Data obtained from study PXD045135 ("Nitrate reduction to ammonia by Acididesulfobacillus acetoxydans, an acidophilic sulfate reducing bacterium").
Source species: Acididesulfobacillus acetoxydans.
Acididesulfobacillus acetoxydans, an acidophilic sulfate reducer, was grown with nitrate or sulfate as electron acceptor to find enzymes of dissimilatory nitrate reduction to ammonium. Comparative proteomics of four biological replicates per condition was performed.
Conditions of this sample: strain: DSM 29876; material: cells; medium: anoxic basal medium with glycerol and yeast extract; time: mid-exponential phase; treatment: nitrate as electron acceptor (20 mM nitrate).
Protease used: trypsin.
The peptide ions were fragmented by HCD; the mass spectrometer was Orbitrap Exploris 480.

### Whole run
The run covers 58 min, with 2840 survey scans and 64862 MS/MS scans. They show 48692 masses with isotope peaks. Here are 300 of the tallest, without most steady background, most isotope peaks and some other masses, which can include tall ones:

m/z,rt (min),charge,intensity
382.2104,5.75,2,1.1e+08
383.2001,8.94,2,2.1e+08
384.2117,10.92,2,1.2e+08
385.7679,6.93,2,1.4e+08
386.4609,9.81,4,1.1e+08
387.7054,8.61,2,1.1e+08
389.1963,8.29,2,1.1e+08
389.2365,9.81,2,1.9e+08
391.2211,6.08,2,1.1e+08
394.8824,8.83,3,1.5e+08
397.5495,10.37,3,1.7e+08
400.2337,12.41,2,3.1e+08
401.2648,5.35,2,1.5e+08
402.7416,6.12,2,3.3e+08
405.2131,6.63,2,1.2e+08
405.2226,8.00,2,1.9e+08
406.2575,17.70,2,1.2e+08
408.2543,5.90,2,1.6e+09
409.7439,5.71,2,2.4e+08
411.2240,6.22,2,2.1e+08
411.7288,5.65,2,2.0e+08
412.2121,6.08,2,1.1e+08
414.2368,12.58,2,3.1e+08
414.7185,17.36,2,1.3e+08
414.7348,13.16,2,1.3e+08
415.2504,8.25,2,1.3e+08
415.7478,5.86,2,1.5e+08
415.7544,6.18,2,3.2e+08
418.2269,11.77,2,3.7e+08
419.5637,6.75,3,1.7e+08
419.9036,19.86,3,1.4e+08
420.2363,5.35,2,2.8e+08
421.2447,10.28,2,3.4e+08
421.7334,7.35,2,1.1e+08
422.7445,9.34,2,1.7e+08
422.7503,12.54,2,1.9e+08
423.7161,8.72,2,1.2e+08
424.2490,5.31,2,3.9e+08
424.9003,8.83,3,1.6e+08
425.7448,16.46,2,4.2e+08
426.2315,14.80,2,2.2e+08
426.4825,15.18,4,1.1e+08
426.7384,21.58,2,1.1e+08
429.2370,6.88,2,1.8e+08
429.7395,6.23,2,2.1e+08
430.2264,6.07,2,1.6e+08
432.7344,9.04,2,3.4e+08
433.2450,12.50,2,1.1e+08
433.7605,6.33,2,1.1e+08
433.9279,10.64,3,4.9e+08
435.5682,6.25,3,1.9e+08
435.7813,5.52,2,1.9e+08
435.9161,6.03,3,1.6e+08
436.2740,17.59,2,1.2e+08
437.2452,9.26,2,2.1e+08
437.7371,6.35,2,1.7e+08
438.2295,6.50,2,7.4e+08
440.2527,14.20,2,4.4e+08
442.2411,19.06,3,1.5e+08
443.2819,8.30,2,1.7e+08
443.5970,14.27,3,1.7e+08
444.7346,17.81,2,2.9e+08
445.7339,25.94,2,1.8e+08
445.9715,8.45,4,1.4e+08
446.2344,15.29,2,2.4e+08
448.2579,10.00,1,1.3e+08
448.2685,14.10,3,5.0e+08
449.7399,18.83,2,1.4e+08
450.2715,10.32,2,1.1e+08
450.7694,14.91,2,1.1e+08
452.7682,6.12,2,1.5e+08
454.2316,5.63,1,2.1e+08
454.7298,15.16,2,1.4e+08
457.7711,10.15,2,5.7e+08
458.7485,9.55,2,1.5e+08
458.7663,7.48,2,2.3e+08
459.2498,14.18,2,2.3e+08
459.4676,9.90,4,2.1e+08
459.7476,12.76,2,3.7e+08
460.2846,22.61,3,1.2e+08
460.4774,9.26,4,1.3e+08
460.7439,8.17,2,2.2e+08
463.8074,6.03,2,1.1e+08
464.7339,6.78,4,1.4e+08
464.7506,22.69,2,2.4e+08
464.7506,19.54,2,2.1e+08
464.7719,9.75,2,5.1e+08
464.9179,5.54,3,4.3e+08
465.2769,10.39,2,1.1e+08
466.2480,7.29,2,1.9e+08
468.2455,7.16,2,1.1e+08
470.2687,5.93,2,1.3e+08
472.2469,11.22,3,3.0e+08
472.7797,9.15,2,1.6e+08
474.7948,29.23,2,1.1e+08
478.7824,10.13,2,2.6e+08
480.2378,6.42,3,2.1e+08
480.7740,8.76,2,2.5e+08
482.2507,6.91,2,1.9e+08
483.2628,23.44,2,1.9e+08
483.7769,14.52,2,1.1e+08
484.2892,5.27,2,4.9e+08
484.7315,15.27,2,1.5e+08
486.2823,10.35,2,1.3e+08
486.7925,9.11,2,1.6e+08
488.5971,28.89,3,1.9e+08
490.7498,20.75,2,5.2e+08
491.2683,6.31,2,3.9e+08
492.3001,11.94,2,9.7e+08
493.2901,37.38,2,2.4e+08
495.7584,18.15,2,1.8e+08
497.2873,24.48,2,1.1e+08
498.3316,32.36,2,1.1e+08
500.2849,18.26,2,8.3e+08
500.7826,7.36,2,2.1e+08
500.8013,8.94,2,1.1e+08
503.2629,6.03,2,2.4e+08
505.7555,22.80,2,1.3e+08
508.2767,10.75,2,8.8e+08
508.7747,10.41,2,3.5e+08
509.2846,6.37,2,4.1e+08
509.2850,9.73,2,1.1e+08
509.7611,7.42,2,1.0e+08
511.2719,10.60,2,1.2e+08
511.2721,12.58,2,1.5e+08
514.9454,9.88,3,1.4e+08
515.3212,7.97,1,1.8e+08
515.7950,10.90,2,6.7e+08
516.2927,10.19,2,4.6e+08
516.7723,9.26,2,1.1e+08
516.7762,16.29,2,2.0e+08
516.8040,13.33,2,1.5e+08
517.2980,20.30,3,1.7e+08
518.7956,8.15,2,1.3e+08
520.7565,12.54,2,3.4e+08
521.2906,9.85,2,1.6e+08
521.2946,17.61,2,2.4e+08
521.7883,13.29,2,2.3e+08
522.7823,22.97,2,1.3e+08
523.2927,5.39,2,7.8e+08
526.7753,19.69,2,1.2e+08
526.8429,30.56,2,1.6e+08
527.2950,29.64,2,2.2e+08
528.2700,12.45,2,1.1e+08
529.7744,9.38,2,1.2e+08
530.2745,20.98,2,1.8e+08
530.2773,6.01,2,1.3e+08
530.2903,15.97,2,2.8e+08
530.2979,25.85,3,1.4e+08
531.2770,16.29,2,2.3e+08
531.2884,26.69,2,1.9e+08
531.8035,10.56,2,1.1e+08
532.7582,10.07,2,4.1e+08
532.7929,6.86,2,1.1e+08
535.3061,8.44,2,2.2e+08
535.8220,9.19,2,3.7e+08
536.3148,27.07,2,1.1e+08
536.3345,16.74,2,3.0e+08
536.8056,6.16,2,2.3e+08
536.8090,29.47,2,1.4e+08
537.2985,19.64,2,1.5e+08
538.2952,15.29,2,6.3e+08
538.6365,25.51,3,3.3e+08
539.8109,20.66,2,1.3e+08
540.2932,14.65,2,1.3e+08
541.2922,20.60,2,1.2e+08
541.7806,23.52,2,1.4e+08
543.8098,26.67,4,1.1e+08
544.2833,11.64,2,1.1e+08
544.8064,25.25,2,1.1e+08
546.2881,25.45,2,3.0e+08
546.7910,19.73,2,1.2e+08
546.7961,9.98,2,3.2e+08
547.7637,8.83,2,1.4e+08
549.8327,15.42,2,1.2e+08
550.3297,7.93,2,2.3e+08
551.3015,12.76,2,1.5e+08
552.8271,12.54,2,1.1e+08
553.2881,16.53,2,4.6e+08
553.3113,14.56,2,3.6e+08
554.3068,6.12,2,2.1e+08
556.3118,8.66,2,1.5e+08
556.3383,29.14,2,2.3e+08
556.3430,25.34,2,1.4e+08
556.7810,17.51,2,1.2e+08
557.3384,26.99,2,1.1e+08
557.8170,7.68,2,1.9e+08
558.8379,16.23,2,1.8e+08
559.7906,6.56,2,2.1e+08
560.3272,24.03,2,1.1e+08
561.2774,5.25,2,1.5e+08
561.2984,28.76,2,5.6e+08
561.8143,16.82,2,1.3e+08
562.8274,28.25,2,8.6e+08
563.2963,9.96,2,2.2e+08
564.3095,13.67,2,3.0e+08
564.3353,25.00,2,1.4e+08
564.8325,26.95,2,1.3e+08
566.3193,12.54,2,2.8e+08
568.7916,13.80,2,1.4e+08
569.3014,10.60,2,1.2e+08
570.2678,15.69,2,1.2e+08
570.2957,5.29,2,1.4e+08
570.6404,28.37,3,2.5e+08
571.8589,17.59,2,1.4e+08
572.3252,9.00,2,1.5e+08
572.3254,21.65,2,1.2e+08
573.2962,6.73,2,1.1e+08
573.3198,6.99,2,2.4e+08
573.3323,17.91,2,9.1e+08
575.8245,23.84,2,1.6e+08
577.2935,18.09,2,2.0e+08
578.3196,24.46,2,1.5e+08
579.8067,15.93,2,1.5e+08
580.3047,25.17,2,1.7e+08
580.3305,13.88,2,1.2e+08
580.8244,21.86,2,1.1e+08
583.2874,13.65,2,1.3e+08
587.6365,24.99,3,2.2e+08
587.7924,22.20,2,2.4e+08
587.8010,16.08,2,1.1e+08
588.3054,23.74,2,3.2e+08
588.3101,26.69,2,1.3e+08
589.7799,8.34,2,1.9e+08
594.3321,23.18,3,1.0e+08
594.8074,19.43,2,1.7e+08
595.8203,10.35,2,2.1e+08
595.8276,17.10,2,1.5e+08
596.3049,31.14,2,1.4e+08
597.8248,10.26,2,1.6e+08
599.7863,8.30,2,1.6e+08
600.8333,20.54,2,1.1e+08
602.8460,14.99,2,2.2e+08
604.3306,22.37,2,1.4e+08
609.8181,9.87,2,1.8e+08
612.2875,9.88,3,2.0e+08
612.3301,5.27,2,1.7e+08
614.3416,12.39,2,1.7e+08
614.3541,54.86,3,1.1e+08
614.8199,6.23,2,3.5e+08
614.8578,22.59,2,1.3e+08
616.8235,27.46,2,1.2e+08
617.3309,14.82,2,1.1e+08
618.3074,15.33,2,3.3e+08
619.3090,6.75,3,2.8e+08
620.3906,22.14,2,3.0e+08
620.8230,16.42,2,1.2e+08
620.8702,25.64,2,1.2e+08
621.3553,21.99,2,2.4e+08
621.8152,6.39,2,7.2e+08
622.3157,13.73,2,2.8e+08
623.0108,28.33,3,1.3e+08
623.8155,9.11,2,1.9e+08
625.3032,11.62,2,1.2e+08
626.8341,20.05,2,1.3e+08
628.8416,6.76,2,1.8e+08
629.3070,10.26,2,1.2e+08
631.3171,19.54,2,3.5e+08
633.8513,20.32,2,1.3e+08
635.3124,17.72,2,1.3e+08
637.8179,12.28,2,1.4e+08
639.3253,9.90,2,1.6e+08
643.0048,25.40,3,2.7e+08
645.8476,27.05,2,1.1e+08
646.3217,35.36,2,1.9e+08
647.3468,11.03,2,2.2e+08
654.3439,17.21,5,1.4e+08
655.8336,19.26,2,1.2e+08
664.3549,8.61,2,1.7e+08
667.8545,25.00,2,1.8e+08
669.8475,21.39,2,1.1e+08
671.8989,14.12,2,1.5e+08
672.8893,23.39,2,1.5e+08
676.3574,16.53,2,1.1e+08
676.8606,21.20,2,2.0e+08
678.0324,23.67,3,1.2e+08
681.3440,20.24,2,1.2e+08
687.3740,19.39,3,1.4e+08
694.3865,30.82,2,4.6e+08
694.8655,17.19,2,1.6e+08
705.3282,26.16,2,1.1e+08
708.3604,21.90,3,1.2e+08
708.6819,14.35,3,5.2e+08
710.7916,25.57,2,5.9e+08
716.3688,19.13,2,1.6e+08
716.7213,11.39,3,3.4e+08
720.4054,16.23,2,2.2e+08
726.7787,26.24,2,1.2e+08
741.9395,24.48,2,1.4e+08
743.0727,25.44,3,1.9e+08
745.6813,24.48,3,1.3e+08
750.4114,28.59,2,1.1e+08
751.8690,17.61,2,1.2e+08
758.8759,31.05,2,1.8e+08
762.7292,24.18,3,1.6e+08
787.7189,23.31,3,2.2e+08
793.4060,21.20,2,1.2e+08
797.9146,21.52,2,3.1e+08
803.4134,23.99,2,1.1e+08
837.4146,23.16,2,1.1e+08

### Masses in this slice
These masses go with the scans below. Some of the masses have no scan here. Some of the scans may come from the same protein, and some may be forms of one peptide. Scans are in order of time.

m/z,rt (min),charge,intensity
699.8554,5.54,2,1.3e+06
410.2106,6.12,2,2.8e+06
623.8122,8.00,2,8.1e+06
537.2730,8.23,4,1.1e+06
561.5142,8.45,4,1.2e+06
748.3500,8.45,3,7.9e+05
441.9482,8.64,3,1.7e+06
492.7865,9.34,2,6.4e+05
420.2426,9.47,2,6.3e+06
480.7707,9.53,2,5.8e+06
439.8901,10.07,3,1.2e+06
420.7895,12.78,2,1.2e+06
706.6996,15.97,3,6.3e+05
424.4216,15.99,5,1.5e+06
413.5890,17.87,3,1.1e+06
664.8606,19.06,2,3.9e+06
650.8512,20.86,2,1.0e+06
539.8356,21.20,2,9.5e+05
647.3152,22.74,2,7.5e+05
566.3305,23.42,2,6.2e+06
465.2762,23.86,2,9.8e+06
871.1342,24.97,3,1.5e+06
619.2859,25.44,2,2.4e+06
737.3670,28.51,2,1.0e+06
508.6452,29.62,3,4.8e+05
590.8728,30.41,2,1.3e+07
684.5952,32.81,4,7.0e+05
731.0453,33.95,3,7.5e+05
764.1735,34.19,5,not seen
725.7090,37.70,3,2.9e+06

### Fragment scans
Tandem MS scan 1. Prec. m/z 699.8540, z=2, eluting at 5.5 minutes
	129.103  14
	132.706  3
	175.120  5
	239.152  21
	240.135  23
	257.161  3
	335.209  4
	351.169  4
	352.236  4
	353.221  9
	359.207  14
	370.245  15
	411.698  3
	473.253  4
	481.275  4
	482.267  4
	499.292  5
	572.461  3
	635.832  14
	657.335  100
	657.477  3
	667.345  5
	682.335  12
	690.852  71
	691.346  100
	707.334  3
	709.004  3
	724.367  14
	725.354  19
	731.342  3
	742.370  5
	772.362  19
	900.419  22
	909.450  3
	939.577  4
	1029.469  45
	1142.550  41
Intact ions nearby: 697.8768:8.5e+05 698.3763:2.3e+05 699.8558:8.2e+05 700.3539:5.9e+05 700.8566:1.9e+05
Explained peaks: y1 = 175.120, b2-H2O = 239.152, b2-NH3 = 240.135, b2 = 257.161, b3-H2O = 352.236, b3-NH3 = 353.221, y3 = 359.207, b3 = 370.245, b7-NH3(2+) = 411.698, y4 = 473.253, b4-H2O = 481.275, b4-NH3 = 482.267, b4 = 499.292, y11(2+) = 635.832, y6 = 657.335, precursor-H2O(2+) = 690.852, precursor-NH3(2+) = 691.346, b6-H2O = 724.367, b6-NH3 = 725.354, b6 = 742.370, y7 = 772.362, y8 = 900.419, b8-NH3 = 909.450, y9 = 1029.469, y10 = 1142.550
Top hit: QKIEQDPSNPSR
Reliability: almost certain
Protein: Stage 0 sporulation protein A homolog (DEACI_0177, A0A8S0XCW3)

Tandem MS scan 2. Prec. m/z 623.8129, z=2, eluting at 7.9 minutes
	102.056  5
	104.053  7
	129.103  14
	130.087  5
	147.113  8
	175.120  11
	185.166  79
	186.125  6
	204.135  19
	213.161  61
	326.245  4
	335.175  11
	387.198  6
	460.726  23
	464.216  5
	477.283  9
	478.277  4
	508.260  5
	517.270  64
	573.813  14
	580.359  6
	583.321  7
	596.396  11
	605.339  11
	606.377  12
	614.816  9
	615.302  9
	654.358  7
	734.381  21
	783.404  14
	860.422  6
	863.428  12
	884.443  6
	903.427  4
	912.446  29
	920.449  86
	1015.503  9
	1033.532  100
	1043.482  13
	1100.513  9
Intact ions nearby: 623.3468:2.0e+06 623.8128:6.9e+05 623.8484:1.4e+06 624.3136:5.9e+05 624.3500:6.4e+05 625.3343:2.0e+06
Explained peaks: imm. E = 102.056, imm. M = 104.053, y1-H2O = 129.103, y1-NH3 = 130.087, y1 = 147.113, y2-H2O = 186.125, y2 = 204.135, y3 = 335.175, b3 = 387.198, y4 = 464.216, b5 = 583.321, precursor-NH3(2+) = 615.302, b6 = 654.358, b7 = 783.404, y8 = 860.422, a8 = 884.443, b8 = 912.446, b9 = 1043.482, b10 = 1100.513
Top hit: RTEPVAEEMGK
Reliability: almost certain
Protein: Dihydrolipoyl dehydrogenase (DEACI_0206, A0A8S0Y4F7)
Probably co-isolated: VILGEEQSSKR (2+), giving y1 = 175.120, b2 = 213.161, b3 = 326.245, y4 = 477.283, y5 = 605.339, y6 = 734.381, y7 = 863.428, y8 = 920.449, y9 = 1033.532

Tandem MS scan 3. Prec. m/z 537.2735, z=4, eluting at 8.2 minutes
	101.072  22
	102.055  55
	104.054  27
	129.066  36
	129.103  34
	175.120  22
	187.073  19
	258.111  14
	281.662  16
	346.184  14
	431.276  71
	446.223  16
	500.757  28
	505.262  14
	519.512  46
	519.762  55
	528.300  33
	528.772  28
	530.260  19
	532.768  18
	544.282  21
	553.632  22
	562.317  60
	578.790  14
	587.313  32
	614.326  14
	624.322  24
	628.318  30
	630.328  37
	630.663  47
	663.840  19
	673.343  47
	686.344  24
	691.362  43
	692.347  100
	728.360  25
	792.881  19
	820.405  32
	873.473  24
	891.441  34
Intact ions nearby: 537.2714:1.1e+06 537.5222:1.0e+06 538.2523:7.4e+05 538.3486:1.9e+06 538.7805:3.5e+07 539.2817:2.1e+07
Explained peaks: a2 = 101.072, imm. E = 102.055, imm. M = 104.054, b2 = 129.066, y1 = 175.120, internal GE = 187.073, b3 = 258.111, y5(2+) = 281.662, y6(2+) = 346.184, y4 = 431.276, y8(2+) = 446.223, y19(4+) = 519.512, y19(4+)+i = 519.762, b10(2+) = 530.260, precursor-H2O(4+) = 532.768, y10(2+) = 544.282, y15(3+) = 553.632, y5 = 562.317, b11(2+) = 578.790, y16(3+) = 587.313, b12(2+) = 628.318, y17(3+) = 630.328, y17(3+)+i = 630.663, b13(2+) = 663.840, y18(3+) = 673.343, y6 = 691.362, y19(3+) = 692.347, b14(2+) = 728.360, b15(2+) = 792.881, y7 = 820.405, y8 = 891.441
Top hit: AGEETGKRTEPVAEEMGKAR
Reliability: almost certain
Protein: Dihydrolipoyl dehydrogenase (DEACI_0206, A0A8S0Y4F7)

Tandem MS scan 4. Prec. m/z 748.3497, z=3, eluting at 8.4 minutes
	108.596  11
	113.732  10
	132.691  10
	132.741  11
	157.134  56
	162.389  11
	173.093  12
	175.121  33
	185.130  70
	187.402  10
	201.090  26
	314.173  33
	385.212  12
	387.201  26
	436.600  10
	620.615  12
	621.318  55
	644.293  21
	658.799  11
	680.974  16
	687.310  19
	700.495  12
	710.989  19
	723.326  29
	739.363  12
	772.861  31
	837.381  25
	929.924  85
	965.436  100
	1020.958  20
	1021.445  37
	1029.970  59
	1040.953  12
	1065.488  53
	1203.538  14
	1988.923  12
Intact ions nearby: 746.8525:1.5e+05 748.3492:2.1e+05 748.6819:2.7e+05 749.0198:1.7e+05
Explained peaks: a2 = 157.134, internal AE-CO = 173.093, y1 = 175.121, b2 = 185.130, internal AE = 201.090, b3 = 314.173, b4 = 385.212, y3 = 387.201, y5 = 621.318, y11(2+) = 658.799, y12(2+) = 723.326, y13(2+) = 772.861, y14(2+) = 837.381, y16(2+) = 929.924, y17(2+) = 965.436, y18-H2O(2+) = 1020.958, y18-NH3(2+) = 1021.445, y18(2+) = 1029.970, y9 = 1065.488
Top hit: IAEAGQEVENHGYSHPHPDR
Reliability: almost certain
Protein: Glycoside hydrolase/deacetylase, beta/alpha-barrel (DEACI_0966, A0A8S0X0E3)

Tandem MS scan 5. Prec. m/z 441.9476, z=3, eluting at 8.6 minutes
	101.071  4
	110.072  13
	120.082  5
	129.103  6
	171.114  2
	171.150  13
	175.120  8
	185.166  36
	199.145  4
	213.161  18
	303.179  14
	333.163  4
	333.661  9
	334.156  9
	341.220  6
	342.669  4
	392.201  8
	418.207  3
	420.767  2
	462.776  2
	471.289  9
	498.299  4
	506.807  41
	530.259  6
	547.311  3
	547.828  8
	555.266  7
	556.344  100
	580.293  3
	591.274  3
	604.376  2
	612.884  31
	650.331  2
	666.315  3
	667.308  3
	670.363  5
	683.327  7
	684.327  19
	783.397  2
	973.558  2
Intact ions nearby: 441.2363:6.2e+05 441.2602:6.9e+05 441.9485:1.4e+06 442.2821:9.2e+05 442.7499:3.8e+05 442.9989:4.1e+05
Explained peaks: internal VA = 171.114, y1 = 175.120, a2 = 185.166, b2 = 213.161, y7(2+) = 420.767, y8-NH3(2+) = 462.776, y8(2+) = 471.289, y9-NH3(2+) = 498.299, y9(2+) = 506.807, y10-NH3(2+) = 547.828, y10(2+) = 556.344, y11-NH3(2+) = 604.376, y11(2+) = 612.884
Top hit: VLVATGRKPNLR
Reliability: almost certain
Protein: Dihydrolipoyl dehydrogenase (DEACI_0206, A0A8S0Y4F7)

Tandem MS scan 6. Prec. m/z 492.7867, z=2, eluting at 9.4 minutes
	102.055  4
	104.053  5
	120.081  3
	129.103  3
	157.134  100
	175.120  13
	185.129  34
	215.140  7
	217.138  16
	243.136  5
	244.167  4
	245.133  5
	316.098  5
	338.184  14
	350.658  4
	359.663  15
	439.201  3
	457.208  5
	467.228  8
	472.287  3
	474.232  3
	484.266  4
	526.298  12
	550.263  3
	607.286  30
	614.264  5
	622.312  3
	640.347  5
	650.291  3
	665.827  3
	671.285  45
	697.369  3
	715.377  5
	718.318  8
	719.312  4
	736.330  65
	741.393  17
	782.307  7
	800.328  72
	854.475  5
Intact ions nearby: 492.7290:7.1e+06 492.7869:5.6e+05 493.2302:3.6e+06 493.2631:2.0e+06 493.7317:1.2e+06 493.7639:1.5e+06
Explained peaks: none made
Top hit: not identified

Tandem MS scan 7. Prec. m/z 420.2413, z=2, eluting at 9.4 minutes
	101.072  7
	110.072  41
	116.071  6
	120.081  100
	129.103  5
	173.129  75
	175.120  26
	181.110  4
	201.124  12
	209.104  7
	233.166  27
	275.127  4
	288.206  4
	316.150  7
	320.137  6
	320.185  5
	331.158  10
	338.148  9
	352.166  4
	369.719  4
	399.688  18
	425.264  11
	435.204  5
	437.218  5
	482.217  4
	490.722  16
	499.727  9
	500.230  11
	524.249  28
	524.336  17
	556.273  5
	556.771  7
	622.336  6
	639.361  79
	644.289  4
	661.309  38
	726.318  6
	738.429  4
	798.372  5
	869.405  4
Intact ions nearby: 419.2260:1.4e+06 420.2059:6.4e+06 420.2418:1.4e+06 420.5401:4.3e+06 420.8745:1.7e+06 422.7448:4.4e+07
Explained peaks: imm. H = 110.072, a2 = 173.129, y1 = 175.120, b2 = 201.124, y2 = 288.206, b3 = 316.150, y5(2+) = 320.185, internal DVH = 352.166, y6(2+) = 369.719, y3 = 425.264, y4 = 524.336, y5-NH3 = 622.336, y5 = 639.361, y6 = 738.429
Top hit: TVDVHIR
Reliability: almost certain
Protein: Stage 0 sporulation protein A homolog (DEACI_0177, A0A8S0XCW3)
Probably co-isolated: FIEAHHSFDR (3+), giving y3 = 437.218, y4 = 524.249, y5 = 661.309, y6 = 798.372, y7 = 869.405

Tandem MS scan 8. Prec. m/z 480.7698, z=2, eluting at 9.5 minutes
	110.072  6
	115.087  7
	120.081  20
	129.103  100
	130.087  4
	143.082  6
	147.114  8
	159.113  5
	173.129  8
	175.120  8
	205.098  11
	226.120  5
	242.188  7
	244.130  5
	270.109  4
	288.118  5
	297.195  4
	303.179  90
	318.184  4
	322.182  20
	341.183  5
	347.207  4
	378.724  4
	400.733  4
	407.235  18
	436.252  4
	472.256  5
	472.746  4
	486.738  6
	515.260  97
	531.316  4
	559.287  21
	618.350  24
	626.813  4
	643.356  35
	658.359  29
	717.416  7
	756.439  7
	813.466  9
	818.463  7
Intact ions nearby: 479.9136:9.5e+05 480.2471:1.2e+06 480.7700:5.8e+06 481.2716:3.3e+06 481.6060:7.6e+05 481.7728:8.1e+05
Explained peaks: imm. F = 120.081, y1 = 175.120, b2 = 205.098, internal IK = 242.188, y2 = 303.179, b3 = 318.184, y5(2+) = 322.182, internal KPD = 341.183, y6(2+) = 378.724, y7(2+) = 407.235, precursor-NH3(2+) = 472.256, y4 = 515.260, y5 = 643.356, b6 = 658.359, y6 = 756.439, y7 = 813.466
Top hit: FGIKPDQR
Reliability: almost certain
Protein: Glycoside hydrolase/deacetylase, beta/alpha-barrel (DEACI_0966, A0A8S0X0E3)
Probably co-isolated: AATVSGVVEK (2+), giving b2 = 143.082, y1 = 147.114, b3 = 244.130, y5 = 531.316, y6 = 618.350, y7 = 717.416, y8 = 818.463

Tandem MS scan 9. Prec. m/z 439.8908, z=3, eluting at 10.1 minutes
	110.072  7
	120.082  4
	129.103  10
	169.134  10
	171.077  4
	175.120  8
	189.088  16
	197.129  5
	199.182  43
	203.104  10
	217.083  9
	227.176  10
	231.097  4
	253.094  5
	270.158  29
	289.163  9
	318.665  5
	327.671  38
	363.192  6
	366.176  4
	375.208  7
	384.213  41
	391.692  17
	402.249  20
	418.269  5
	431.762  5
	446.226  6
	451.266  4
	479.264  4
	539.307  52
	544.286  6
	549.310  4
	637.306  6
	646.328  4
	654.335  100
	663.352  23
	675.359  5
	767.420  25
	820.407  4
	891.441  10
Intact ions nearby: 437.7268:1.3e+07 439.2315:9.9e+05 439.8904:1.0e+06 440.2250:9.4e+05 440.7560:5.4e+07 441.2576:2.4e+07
Relative to scan 3, the neutral mass is about 828.41 Da lighter. Recurring here: scan 3's y1, y7, y8, y8(2+) and y10(2+).
Explained peaks: y1 = 175.120, a2 = 203.104, b2 = 231.097, y10(3+) = 363.192, y8(2+) = 446.226, y10(2+) = 544.286, y7 = 820.407, y8 = 891.441
Top hit: TEPVAEEMGKAR
Reliability: highly likely
Protein: Dihydrolipoyl dehydrogenase (DEACI_0206, A0A8S0Y4F7)

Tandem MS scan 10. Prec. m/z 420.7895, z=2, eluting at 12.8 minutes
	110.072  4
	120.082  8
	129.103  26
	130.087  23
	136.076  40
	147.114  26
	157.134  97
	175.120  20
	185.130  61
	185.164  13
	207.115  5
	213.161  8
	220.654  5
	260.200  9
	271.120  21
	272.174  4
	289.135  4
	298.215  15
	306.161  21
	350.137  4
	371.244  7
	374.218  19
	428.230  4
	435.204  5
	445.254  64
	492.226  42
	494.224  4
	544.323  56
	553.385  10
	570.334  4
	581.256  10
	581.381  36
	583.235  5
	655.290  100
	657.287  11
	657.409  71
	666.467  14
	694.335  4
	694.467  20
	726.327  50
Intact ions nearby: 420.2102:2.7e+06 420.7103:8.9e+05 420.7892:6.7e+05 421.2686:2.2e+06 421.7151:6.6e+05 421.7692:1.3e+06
Explained peaks: y1-H2O = 129.103, y1-NH3 = 130.087, y1 = 147.114, y2 = 260.200, b3 = 371.244, a5 = 553.385, b5 = 581.381, y6-H2O = 666.467, b6 = 694.467
Top hit: RLTPLLK
Reliability: more likely than not
Protein: Dihydrolipoyl dehydrogenase (DEACI_0206, A0A8S0Y4F7), if the peptide is right
Probably co-isolated: LAYGEMR (2+), giving y1 = 175.120, b2 = 185.130, y2 = 306.161, y3 = 435.204, y4 = 492.226, y5 = 655.290, y6 = 726.327

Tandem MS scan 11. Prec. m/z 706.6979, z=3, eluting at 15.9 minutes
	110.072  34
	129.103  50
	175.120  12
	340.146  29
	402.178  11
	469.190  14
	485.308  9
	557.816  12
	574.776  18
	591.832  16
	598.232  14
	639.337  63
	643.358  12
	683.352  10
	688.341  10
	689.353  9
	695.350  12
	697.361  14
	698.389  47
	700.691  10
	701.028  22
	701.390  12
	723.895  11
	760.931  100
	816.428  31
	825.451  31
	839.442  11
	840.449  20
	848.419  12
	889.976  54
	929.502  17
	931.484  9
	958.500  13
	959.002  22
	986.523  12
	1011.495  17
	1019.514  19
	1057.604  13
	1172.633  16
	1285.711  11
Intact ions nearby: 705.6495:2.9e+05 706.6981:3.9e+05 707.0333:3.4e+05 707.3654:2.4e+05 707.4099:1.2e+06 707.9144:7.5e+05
Explained peaks: imm. H = 110.072, y1 = 175.120, b3 = 340.146, b4 = 469.190, y11(2+) = 591.832, b5 = 598.232, y17(3+) = 639.337, precursor-H2O(3+) = 700.691, precursor-NH3(3+) = 701.028, y14(2+) = 760.931, y15(2+) = 825.451, y16(2+) = 889.976, y17(2+) = 958.500, y17(2+)+i = 959.002
Top hit: AMHEEPQIPNFGKPGRGPR
Reliability: highly likely
Protein: Methionine aminopeptidase (map, A0A8S0VVW3)

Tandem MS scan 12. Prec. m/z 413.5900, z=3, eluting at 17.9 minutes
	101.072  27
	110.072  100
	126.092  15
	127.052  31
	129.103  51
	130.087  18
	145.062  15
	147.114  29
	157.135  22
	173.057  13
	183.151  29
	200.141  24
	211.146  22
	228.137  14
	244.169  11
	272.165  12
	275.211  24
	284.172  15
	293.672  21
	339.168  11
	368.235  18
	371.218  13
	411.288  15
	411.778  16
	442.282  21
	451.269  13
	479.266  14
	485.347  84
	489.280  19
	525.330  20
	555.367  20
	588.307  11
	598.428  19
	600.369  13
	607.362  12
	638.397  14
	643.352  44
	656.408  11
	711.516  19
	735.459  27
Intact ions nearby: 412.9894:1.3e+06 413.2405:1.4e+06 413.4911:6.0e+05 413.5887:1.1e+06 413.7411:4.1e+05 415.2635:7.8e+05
Explained peaks: imm. Q = 101.072, y1-H2O = 129.103, y1-NH3 = 130.087, a2 = 145.062, y1 = 147.114, b2 = 173.057, y2 = 275.211, y7-NH3(2+) = 411.778, y4 = 485.347, y5 = 598.428, y6 = 711.516
Top hit: GDQVQLLPIKK
Reliability: almost certain
Protein: Sporulation protein YtfJ (Spore_YtfJ) (DEACI_1997, A0A8S0WY78)

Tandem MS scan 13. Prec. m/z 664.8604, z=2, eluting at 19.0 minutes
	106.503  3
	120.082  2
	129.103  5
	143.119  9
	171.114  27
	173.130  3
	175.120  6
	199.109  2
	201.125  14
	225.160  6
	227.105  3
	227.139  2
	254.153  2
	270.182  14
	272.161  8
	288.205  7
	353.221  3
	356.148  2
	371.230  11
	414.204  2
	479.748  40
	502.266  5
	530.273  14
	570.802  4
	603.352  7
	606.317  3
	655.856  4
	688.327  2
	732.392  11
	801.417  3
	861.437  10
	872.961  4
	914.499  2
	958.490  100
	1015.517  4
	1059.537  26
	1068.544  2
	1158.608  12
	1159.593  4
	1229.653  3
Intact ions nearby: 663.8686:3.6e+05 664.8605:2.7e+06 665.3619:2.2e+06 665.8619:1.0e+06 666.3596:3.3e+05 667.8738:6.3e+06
Explained peaks: a2 = 143.119, b2 = 171.114, internal VT-CO = 173.130, y1 = 175.120, internal TP = 199.109, internal VT = 201.125, internal PE = 227.105, internal AVT-H2O = 254.153, b3 = 270.182, internal AVT = 272.161, y2 = 288.205, b4-H2O = 353.221, internal PEE = 356.148, b4 = 371.230, y8(2+) = 479.748, y9(2+) = 530.273, y10-H2O(2+) = 570.802, y5 = 603.352, y11-H2O(2+) = 606.317, precursor-H2O(2+) = 655.856, y6 = 732.392, y7 = 861.437, y8 = 958.490, y9 = 1059.537, y10 = 1158.608, y11 = 1229.653
Top hit: VAVTPEESVEIR
Reliability: almost certain
Protein: Stage 0 sporulation protein A homolog (DEACI_0177, A0A8S0XCW3)

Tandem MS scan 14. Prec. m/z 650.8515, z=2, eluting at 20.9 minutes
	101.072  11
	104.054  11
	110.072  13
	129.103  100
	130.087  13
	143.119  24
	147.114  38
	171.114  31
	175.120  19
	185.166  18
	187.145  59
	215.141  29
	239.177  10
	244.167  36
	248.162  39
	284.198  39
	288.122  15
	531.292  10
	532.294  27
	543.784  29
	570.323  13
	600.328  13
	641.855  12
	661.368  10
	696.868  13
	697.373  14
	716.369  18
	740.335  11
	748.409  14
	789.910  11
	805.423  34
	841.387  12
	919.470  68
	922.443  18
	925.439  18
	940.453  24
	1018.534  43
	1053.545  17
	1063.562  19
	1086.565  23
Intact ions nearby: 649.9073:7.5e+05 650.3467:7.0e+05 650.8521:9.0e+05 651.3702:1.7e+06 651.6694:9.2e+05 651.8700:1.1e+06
Explained peaks: imm. H = 110.072, y1-H2O = 129.103, y1-NH3 = 130.087, y1 = 147.114, a2 = 187.145, b2 = 215.141, y2 = 248.162, y9(2+) = 543.784, y10(2+) = 600.328, precursor-H2O(2+) = 641.855, b6 = 740.335, b7 = 841.387, b8-H2O = 922.443, b8 = 940.453, b9 = 1053.545, y9 = 1086.565
Top hit: TLSDHWTVITK
Reliability: almost certain
Protein: Methionine aminopeptidase (map, A0A8S0VVW3)
Probably co-isolated: VAIVNGSGGGFVPK (2+), giving b2 = 171.114, y2 = 244.167, b3 = 284.198, y7 = 661.368, y9 = 805.423, y10 = 919.470, y11 = 1018.534

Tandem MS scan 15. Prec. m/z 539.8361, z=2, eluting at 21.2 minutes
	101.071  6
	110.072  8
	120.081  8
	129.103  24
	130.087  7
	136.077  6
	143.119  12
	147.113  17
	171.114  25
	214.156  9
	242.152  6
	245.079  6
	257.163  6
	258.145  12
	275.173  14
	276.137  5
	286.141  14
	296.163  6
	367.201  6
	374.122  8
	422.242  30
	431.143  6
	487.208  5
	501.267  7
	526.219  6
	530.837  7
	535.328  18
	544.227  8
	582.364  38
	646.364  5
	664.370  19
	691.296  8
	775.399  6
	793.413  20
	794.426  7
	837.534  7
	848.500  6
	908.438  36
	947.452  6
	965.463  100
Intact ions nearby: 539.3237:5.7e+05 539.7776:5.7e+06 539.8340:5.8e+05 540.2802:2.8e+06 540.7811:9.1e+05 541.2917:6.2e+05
Explained peaks: a1 = 101.071, y1-H2O = 129.103, y1-NH3 = 130.087, y1 = 147.113, a2 = 214.156, b2 = 242.152, b3-NH3 = 296.163, b4-NH3 = 367.201, precursor-H2O(2+) = 530.837, y5 = 582.364, y8 = 837.534
Top hit: QLAAIPPQLK
Reliability: more likely than not
Runners-up: QLAAIPPLQK (less likely)
The peaks leave doubt about the order of one residue pair.
Protein: Bacterial extracellular solute-binding protein (DEACI_3300, A0A8S0X0J7), if the peptide is right
Probably co-isolated: LGDEELFQK (2+), giving b2 = 171.114, y2 = 275.173, b3 = 286.141, y3 = 422.242, y4 = 535.328, b5 = 544.227, y5 = 664.370, y6 = 793.413, y7 = 908.438, y8 = 965.463

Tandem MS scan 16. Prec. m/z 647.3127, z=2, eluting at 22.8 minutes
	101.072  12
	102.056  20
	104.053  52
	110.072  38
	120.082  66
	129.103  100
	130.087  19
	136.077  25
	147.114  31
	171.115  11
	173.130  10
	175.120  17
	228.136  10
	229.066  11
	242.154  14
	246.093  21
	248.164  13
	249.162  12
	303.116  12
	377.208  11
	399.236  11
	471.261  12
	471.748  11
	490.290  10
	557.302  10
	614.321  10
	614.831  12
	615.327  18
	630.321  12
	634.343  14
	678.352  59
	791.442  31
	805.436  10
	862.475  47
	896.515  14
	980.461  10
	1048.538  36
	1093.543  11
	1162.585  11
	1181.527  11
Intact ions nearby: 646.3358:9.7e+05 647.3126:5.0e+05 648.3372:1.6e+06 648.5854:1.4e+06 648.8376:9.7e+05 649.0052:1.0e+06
Explained peaks: imm. E = 102.056, imm. M = 104.053, y1-H2O = 129.103, y1-NH3 = 130.087, y1 = 147.114, internal LG = 171.115, b2-NH3 = 229.066, internal ALG = 242.154, b2 = 246.093, y2 = 248.164, b3 = 303.116, y3 = 377.208, y4 = 490.290, y6 = 678.352, y7 = 791.442, y8 = 862.475, y10 = 1048.538, y11 = 1162.585
Top hit: MNGEALGMIETK
Reliability: almost certain
Protein: BMC domain protein (DEACI_1966, A0A8S0X528)

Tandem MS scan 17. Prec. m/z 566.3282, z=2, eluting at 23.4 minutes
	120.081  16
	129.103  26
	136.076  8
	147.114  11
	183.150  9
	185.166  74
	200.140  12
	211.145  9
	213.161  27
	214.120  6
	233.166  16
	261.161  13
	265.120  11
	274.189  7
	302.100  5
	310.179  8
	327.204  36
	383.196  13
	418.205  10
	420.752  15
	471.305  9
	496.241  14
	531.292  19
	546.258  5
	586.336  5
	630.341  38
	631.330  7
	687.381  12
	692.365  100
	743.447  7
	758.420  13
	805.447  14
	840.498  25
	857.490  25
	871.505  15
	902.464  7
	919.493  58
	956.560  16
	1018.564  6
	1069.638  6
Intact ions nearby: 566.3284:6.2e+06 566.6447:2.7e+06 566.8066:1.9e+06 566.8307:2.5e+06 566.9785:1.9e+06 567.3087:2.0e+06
Explained peaks: y1-H2O = 129.103, imm. Y = 136.076, y1 = 147.114, internal LP-CO = 183.150, a2 = 185.166, internal LP = 211.145, b2 = 213.161, internal VN = 214.120, y2 = 310.179, b3 = 327.204, internal PVGE = 383.196, y4 = 496.241, internal PVGEY = 546.258, y6 = 692.365, y7 = 805.447, y8-NH3 = 902.464, y8 = 919.493, y9 = 1018.564
Top hit: LVNLPVGEYK
Reliability: almost certain
Protein: Nitroreductase (DEACI_2857, A0A8S0WQ45)
Probably co-isolated: EYPLVIGGER (2+), giving y4 = 418.205, y5 = 531.292, y7 = 743.447, y8 = 840.498

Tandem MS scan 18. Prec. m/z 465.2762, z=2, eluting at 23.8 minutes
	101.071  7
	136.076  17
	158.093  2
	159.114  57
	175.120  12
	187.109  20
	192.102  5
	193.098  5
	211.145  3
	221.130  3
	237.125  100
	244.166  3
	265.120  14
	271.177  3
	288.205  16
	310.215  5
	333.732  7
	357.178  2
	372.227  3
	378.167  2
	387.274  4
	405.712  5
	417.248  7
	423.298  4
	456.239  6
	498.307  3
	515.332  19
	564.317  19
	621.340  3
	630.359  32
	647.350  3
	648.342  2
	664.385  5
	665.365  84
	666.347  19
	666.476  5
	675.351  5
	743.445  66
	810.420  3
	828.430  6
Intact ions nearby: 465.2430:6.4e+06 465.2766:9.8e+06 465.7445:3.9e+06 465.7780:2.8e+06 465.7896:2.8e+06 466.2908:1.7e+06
Explained peaks: imm. Q = 101.071, y1-NH3 = 158.093, a2 = 159.114, y1 = 175.120, b2 = 187.109, y2-NH3 = 271.177, y2 = 288.205, internal LDQ = 357.178, y6(2+) = 372.227, y3 = 387.274, y4-NH3 = 498.307, y4 = 515.332, y5 = 630.359, y6 = 743.445
Top hit: SVLDQVIR
Reliability: almost certain
Protein: Nitroreductase (DEACI_2857, A0A8S0WQ45)
Probably co-isolated: TYTFELR (2+), giving b2 = 265.120, y3 = 417.248, y4 = 564.317, y5 = 665.365, y6 = 828.430

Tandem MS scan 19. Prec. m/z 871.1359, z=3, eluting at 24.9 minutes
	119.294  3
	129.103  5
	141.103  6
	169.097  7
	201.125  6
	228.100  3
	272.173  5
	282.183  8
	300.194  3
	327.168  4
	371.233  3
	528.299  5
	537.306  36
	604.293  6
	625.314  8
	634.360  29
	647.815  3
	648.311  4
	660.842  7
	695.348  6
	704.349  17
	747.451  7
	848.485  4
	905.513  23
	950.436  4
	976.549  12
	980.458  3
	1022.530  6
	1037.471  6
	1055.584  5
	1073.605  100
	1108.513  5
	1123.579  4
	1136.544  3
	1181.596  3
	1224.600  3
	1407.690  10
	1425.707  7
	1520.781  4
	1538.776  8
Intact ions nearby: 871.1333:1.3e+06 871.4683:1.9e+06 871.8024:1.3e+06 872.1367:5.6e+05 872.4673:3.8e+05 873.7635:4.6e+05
Explained peaks: y1-H2O = 129.103, internal PA-CO = 141.103, internal PA = 169.097, b2 = 201.125, b3-H2O = 282.183, b3 = 300.194, internal AGPT = 327.168, b4 = 371.233, y11-H2O(2+) = 528.299, y5 = 537.306, b14-H2O(2+) = 625.314, y6 = 634.360, b15-H2O(2+) = 660.842, b16-H2O(2+) = 704.349, y7 = 747.451, y8 = 848.485, y9 = 905.513, y10 = 976.549, b11 = 1022.530, y11-H2O = 1055.584, y11 = 1073.605, b12 = 1123.579, b16-H2O = 1407.690, b16 = 1425.707, b17-H2O = 1520.781, b17 = 1538.776
Top hit: ISVAGPTHTSATGSASLPAGTLPYGGIK
Reliability: highly likely
Protein: HTH ArsR-type DNA-binding domain (DEACI_2612, A0A8S0X5X5)

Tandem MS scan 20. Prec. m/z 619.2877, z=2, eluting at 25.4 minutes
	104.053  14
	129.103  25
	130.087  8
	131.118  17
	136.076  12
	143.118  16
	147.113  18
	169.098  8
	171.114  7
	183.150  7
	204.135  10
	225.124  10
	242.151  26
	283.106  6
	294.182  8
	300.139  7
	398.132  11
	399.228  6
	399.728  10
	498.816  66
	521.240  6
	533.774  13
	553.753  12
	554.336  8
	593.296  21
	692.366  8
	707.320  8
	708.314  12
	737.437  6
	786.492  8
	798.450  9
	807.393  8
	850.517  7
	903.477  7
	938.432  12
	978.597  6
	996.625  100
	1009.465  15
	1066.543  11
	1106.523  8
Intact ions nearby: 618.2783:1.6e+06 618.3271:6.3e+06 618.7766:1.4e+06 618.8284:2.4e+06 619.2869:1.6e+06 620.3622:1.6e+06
Explained peaks: imm. M = 104.053, y1-H2O = 129.103, y1-NH3 = 130.087, y1 = 147.113, y2 = 294.182, b3 = 300.139, y5 = 593.296, y6 = 692.366, y7 = 807.393, y8 = 938.432, y9 = 1009.465, y10 = 1106.523
Top hit: MPAMDVPSDFK
Reliability: almost certain
Protein: Control of competence regulator ComK, YlbF/YmcA (DEACI_0144, A0A8S0W1L7)

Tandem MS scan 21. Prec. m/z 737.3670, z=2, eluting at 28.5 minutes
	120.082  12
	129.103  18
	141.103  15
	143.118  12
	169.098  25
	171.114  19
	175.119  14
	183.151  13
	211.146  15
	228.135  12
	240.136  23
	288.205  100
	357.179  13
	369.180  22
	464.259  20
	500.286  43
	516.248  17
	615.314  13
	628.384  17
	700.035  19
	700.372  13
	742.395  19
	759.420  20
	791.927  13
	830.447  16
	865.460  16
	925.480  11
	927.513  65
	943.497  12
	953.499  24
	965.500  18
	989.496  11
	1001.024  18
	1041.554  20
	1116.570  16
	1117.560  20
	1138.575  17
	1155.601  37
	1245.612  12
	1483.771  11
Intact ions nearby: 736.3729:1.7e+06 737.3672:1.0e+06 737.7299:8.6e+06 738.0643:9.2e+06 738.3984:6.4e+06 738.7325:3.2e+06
Explained peaks: y1-H2O = 129.103, a2 = 143.118, b2 = 171.114, b4 = 357.179, y8 = 989.496, y10 = 1117.560
Top hit: VAADGAEALDWVEK
Reliability: about even
Protein: Stage 0 sporulation protein A homolog (DEACI_0177, A0A8S0XCW3), if the peptide is right
Probably co-isolated: IPAAEFVNTINNPAMKPDIR (3+), giving y1 = 175.119, b2 = 211.146, y2 = 288.205, y4 = 500.286, y6 = 759.420, y8 = 927.513, y9 = 1041.554, y10 = 1155.601, y13 = 1483.771

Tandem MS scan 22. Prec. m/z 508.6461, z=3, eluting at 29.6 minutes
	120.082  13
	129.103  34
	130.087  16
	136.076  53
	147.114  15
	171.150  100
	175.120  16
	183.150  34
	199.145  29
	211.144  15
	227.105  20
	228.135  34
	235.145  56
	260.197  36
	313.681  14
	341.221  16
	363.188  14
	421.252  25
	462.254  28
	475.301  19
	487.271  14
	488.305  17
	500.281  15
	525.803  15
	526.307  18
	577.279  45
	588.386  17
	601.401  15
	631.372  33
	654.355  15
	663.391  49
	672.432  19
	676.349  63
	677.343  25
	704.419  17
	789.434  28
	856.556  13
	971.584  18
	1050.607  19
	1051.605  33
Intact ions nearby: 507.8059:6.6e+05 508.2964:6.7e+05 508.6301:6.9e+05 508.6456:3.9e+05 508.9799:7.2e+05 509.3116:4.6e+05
Explained peaks: y1-H2O = 129.103, y1-NH3 = 130.087, y1 = 147.114, a2 = 171.150, b2 = 199.145, y2 = 260.197, y4 = 488.305, y5 = 601.401, y12(2+) = 663.391, y6 = 672.432, y13-NH3(2+) = 704.419, y8 = 856.556, y9 = 971.584
Top hit: VVPEKDALALIDLK
Reliability: almost certain
Protein: Control of competence regulator ComK, YlbF/YmcA (DEACI_0144, A0A8S0W1L7)
Probably co-isolated: GGLLVDVGMR (2+), giving y1 = 175.120, b3 = 228.135, b4 = 341.221, y4 = 462.254, y5 = 577.279, y6 = 676.349, y7 = 789.434

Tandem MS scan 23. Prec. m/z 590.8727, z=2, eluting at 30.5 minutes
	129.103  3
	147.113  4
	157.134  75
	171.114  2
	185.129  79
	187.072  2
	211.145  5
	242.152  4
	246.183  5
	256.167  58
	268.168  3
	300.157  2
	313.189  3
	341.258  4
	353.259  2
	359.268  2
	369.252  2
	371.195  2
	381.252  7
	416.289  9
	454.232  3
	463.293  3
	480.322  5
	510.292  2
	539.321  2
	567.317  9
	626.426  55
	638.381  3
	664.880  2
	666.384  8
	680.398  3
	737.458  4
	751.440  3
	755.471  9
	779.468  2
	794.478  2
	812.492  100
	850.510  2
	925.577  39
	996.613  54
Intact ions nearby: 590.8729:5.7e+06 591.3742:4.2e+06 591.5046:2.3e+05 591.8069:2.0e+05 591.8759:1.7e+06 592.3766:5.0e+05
Explained peaks: y1-H2O = 129.103, y1 = 147.113, a2 = 157.134, internal LG = 171.114, b2 = 185.129, internal GE = 187.072, internal PL = 211.145, internal ALG = 242.152, y2 = 246.183, b3 = 256.167, internal PLG = 268.168, internal LGE = 300.157, y3-H2O = 341.258, y3 = 359.268, b4 = 369.252, internal ALGE = 371.195, internal PLGL = 381.252, y4 = 416.289, y9(2+) = 463.293, internal PLGLV = 480.322, y6 = 626.426, y7-H2O = 737.458, y7 = 755.471, y8-H2O = 794.478, y8 = 812.492, y9 = 925.577, y10 = 996.613
Top hit: ALALGEPLGLVK
Reliability: almost certain
Protein: Dihydrolipoyl dehydrogenase (DEACI_0206, A0A8S0Y4F7)

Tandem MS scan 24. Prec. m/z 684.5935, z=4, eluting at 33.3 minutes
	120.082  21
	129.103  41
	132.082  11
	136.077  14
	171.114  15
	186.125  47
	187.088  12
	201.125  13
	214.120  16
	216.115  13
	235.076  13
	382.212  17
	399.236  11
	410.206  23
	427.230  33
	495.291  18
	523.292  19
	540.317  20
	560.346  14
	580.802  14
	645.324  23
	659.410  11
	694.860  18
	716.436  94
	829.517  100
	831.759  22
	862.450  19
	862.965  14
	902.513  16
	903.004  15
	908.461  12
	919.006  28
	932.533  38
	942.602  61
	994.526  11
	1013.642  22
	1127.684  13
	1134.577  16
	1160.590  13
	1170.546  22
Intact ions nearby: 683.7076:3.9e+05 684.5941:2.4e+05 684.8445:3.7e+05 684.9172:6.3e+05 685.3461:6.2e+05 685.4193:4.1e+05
Explained peaks: imm. F = 120.082, a2 = 216.115, y10(2+) = 580.802, y11(2+) = 645.324, y12(2+) = 694.860, y10 = 1160.590
Top hit: GWGAFREPGFLEVEGDTDQLEKVR
Reliability: about even
Protein: Dihydrolipoyl dehydrogenase (DEACI_0206, A0A8S0Y4F7), if the peptide is right
Probably co-isolated: LGANAILGVSLAAAK (2+), giving b2 = 171.114, b5 = 427.230, b6 = 540.317, y7 = 659.410, y9 = 829.517, y10 = 942.602, y11 = 1013.642, y12 = 1127.684

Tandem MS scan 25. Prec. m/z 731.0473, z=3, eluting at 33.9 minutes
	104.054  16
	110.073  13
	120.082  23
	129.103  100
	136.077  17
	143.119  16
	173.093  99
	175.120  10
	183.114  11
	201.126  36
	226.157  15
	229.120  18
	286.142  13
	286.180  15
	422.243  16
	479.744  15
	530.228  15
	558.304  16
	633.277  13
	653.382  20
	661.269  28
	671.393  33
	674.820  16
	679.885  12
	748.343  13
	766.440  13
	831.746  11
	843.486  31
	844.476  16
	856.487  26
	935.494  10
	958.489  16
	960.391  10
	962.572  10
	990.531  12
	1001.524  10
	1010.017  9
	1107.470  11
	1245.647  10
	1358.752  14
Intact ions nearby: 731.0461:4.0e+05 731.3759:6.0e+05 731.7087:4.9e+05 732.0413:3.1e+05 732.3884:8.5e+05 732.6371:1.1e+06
Explained peaks: imm. M = 104.054, imm. F = 120.082, y2 = 173.093, y3 = 286.180, y8(2+) = 422.243, a6 = 633.277, b6 = 661.269, internal PQGFKL = 671.393, b12(2+) = 674.820, y8 = 843.486, b9 = 960.391, b18-NH3(2+) = 1001.524, b18(2+) = 1010.017, b10 = 1107.470
Top hit: M[+15.9949]PAMDVPSDFKLPQGFKLPG
Reliability: more likely than not
Runners-up: MPAM[+15.9949]DVPSDFKLPQGFKLPG (less likely)
The peaks do not settle the modification site.
Protein: Control of competence regulator ComK, YlbF/YmcA (DEACI_0144, A0A8S0W1L7)

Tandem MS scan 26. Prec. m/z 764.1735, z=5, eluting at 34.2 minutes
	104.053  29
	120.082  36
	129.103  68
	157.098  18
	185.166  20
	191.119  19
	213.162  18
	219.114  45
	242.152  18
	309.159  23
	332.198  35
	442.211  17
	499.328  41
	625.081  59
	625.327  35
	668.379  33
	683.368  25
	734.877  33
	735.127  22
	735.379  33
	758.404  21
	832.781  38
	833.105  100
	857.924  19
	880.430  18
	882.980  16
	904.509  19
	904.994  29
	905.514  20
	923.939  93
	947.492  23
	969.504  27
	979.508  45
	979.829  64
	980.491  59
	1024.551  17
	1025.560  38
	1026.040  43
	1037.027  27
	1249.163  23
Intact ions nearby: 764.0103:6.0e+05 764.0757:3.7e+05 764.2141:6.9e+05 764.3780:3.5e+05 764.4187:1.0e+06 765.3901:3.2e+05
Explained peaks: none made
Top hit: none found

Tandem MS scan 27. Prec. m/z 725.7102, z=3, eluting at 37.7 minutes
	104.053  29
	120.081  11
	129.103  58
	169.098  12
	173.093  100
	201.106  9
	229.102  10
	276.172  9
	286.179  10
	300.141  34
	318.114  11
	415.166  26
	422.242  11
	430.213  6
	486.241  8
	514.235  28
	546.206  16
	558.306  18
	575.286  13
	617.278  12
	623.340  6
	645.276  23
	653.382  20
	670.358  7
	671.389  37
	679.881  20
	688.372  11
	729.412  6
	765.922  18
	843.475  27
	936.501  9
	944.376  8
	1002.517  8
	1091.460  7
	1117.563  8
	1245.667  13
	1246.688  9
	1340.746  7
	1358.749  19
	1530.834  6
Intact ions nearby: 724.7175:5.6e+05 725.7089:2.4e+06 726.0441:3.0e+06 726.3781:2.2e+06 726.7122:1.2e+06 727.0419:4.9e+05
Explained peaks: imm. M = 104.053, imm. F = 120.081, internal PA = 169.098, y2 = 173.093, a2 = 201.106, b2 = 229.102, internal FK = 276.172, y3 = 286.179, b3 = 300.141, internal AMD = 318.114, internal PAMD = 415.166, y8(2+) = 422.242, internal PQGF = 430.213, internal PAMDV = 514.235, b5 = 546.206, internal PQGFK = 558.306, internal PSDFK = 575.286, a6 = 617.278, b6 = 645.276, internal PQGFKL = 671.389, internal PSDFKL = 688.372, y14(2+) = 765.922, y8 = 843.475, b10 = 1091.460, y14 = 1530.834
Top hit: MPAMDVPSDFKLPQGFKLPG
Reliability: highly likely
Protein: Control of competence regulator ComK, YlbF/YmcA (DEACI_0144, A0A8S0W1L7)

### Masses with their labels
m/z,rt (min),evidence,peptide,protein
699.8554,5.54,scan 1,QKIEQDPSNPSR,Stage 0 sporulation protein A homolog (A0A8S0XCW3)
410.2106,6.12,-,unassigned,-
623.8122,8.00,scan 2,RTEPVAEEMGK,Dihydrolipoyl dehydrogenase (A0A8S0Y4F7)
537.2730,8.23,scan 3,AGEETGKRTEPVAEEMGKAR,Dihydrolipoyl dehydrogenase (A0A8S0Y4F7)
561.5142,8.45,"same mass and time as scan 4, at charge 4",IAEAGQEVENHGYSHPHPDR,"Glycoside hydrolase/deacetylase, beta/alpha-barrel (A0A8S0X0E3)"
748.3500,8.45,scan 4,IAEAGQEVENHGYSHPHPDR,"Glycoside hydrolase/deacetylase, beta/alpha-barrel (A0A8S0X0E3)"
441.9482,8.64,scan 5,VLVATGRKPNLR,Dihydrolipoyl dehydrogenase (A0A8S0Y4F7)
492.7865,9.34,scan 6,unassigned,-
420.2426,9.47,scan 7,TVDVHIR,Stage 0 sporulation protein A homolog (A0A8S0XCW3)
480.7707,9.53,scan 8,FGIKPDQR,"Glycoside hydrolase/deacetylase, beta/alpha-barrel (A0A8S0X0E3)"
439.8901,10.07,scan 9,TEPVAEEMGKAR,Dihydrolipoyl dehydrogenase (A0A8S0Y4F7)
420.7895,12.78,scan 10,RLTPLLK (uncertain),"Dihydrolipoyl dehydrogenase (A0A8S0Y4F7), if the peptide is right"
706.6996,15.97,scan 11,AMHEEPQIPNFGKPGRGPR,map
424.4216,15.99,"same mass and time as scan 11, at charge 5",AMHEEPQIPNFGKPGRGPR,map
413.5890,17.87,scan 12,GDQVQLLPIKK,Sporulation protein YtfJ (Spore_YtfJ) (A0A8S0WY78)
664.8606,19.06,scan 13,VAVTPEESVEIR,Stage 0 sporulation protein A homolog (A0A8S0XCW3)
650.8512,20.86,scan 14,TLSDHWTVITK,map
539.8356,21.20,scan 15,QLAAIPPQLK (uncertain),"Bacterial extracellular solute-binding protein (A0A8S0X0J7), if the peptide is right"
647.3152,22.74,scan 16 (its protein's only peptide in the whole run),MNGEALGMIETK,BMC domain protein (A0A8S0X528) (rests on one peptide)
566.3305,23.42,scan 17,LVNLPVGEYK,Nitroreductase (A0A8S0WQ45)
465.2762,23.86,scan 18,SVLDQVIR,Nitroreductase (A0A8S0WQ45)
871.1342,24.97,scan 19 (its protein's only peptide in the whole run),ISVAGPTHTSATGSASLPAGTLPYGGIK,HTH ArsR-type DNA-binding domain (A0A8S0X5X5) (rests on one peptide)
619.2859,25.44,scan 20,MPAMDVPSDFK,"Control of competence regulator ComK, YlbF/YmcA (A0A8S0W1L7)"
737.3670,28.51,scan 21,VAADGAEALDWVEK (uncertain),"Stage 0 sporulation protein A homolog (A0A8S0XCW3), if the peptide is right"
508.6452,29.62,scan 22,VVPEKDALALIDLK,"Control of competence regulator ComK, YlbF/YmcA (A0A8S0W1L7)"
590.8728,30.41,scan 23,ALALGEPLGLVK,Dihydrolipoyl dehydrogenase (A0A8S0Y4F7)
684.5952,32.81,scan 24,GWGAFREPGFLEVEGDTDQLEKVR (uncertain),"Dihydrolipoyl dehydrogenase (A0A8S0Y4F7), if the peptide is right"
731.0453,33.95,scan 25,M[+15.9949]PAMDVPSDFKLPQGFKLPG (site uncertain),"Control of competence regulator ComK, YlbF/YmcA (A0A8S0W1L7)"
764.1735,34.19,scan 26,unassigned,-
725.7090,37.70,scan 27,MPAMDVPSDFKLPQGFKLPG,"Control of competence regulator ComK, YlbF/YmcA (A0A8S0W1L7)"

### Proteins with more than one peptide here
- Scans 1, 7 and 13: 3 peptides of Stage 0 sporulation protein A homolog (DEACI_0177, A0A8S0XCW3). These scans cover residues 136-147, 208-214 and 218-229 of its 242 residues. Scan 21 may belong here too.
- Scans 2, 3, 5, 9 and 23: 5 peptides of Dihydrolipoyl dehydrogenase (DEACI_0206, A0A8S0Y4F7). These scans cover residues 167-186, 322-333 and 441-452 of its 520 residues. Scans 10 and 24 may belong here too.
- Scans 4 and 8: 2 peptides of Glycoside hydrolase/deacetylase, beta/alpha-barrel (DEACI_0966, A0A8S0X0E3). These scans cover residues 96-115 and 195-202 of its 249 residues.
- Scans 11 and 14: 2 peptides of Methionine aminopeptidase (map, A0A8S0VVW3). These scans cover residues 173-191 and 213-223 of its 248 residues.
- Scans 17 and 18: 2 peptides of Nitroreductase (DEACI_2857, A0A8S0WQ45). These scans cover residues 2-9 and 171-180 of its 210 residues.
- Scans 20, 22, 25 and 27: 3 peptides of Control of competence regulator ComK, YlbF/YmcA (DEACI_0144, A0A8S0W1L7). These scans cover residues 59-72 and 139-158 of its 158 residues.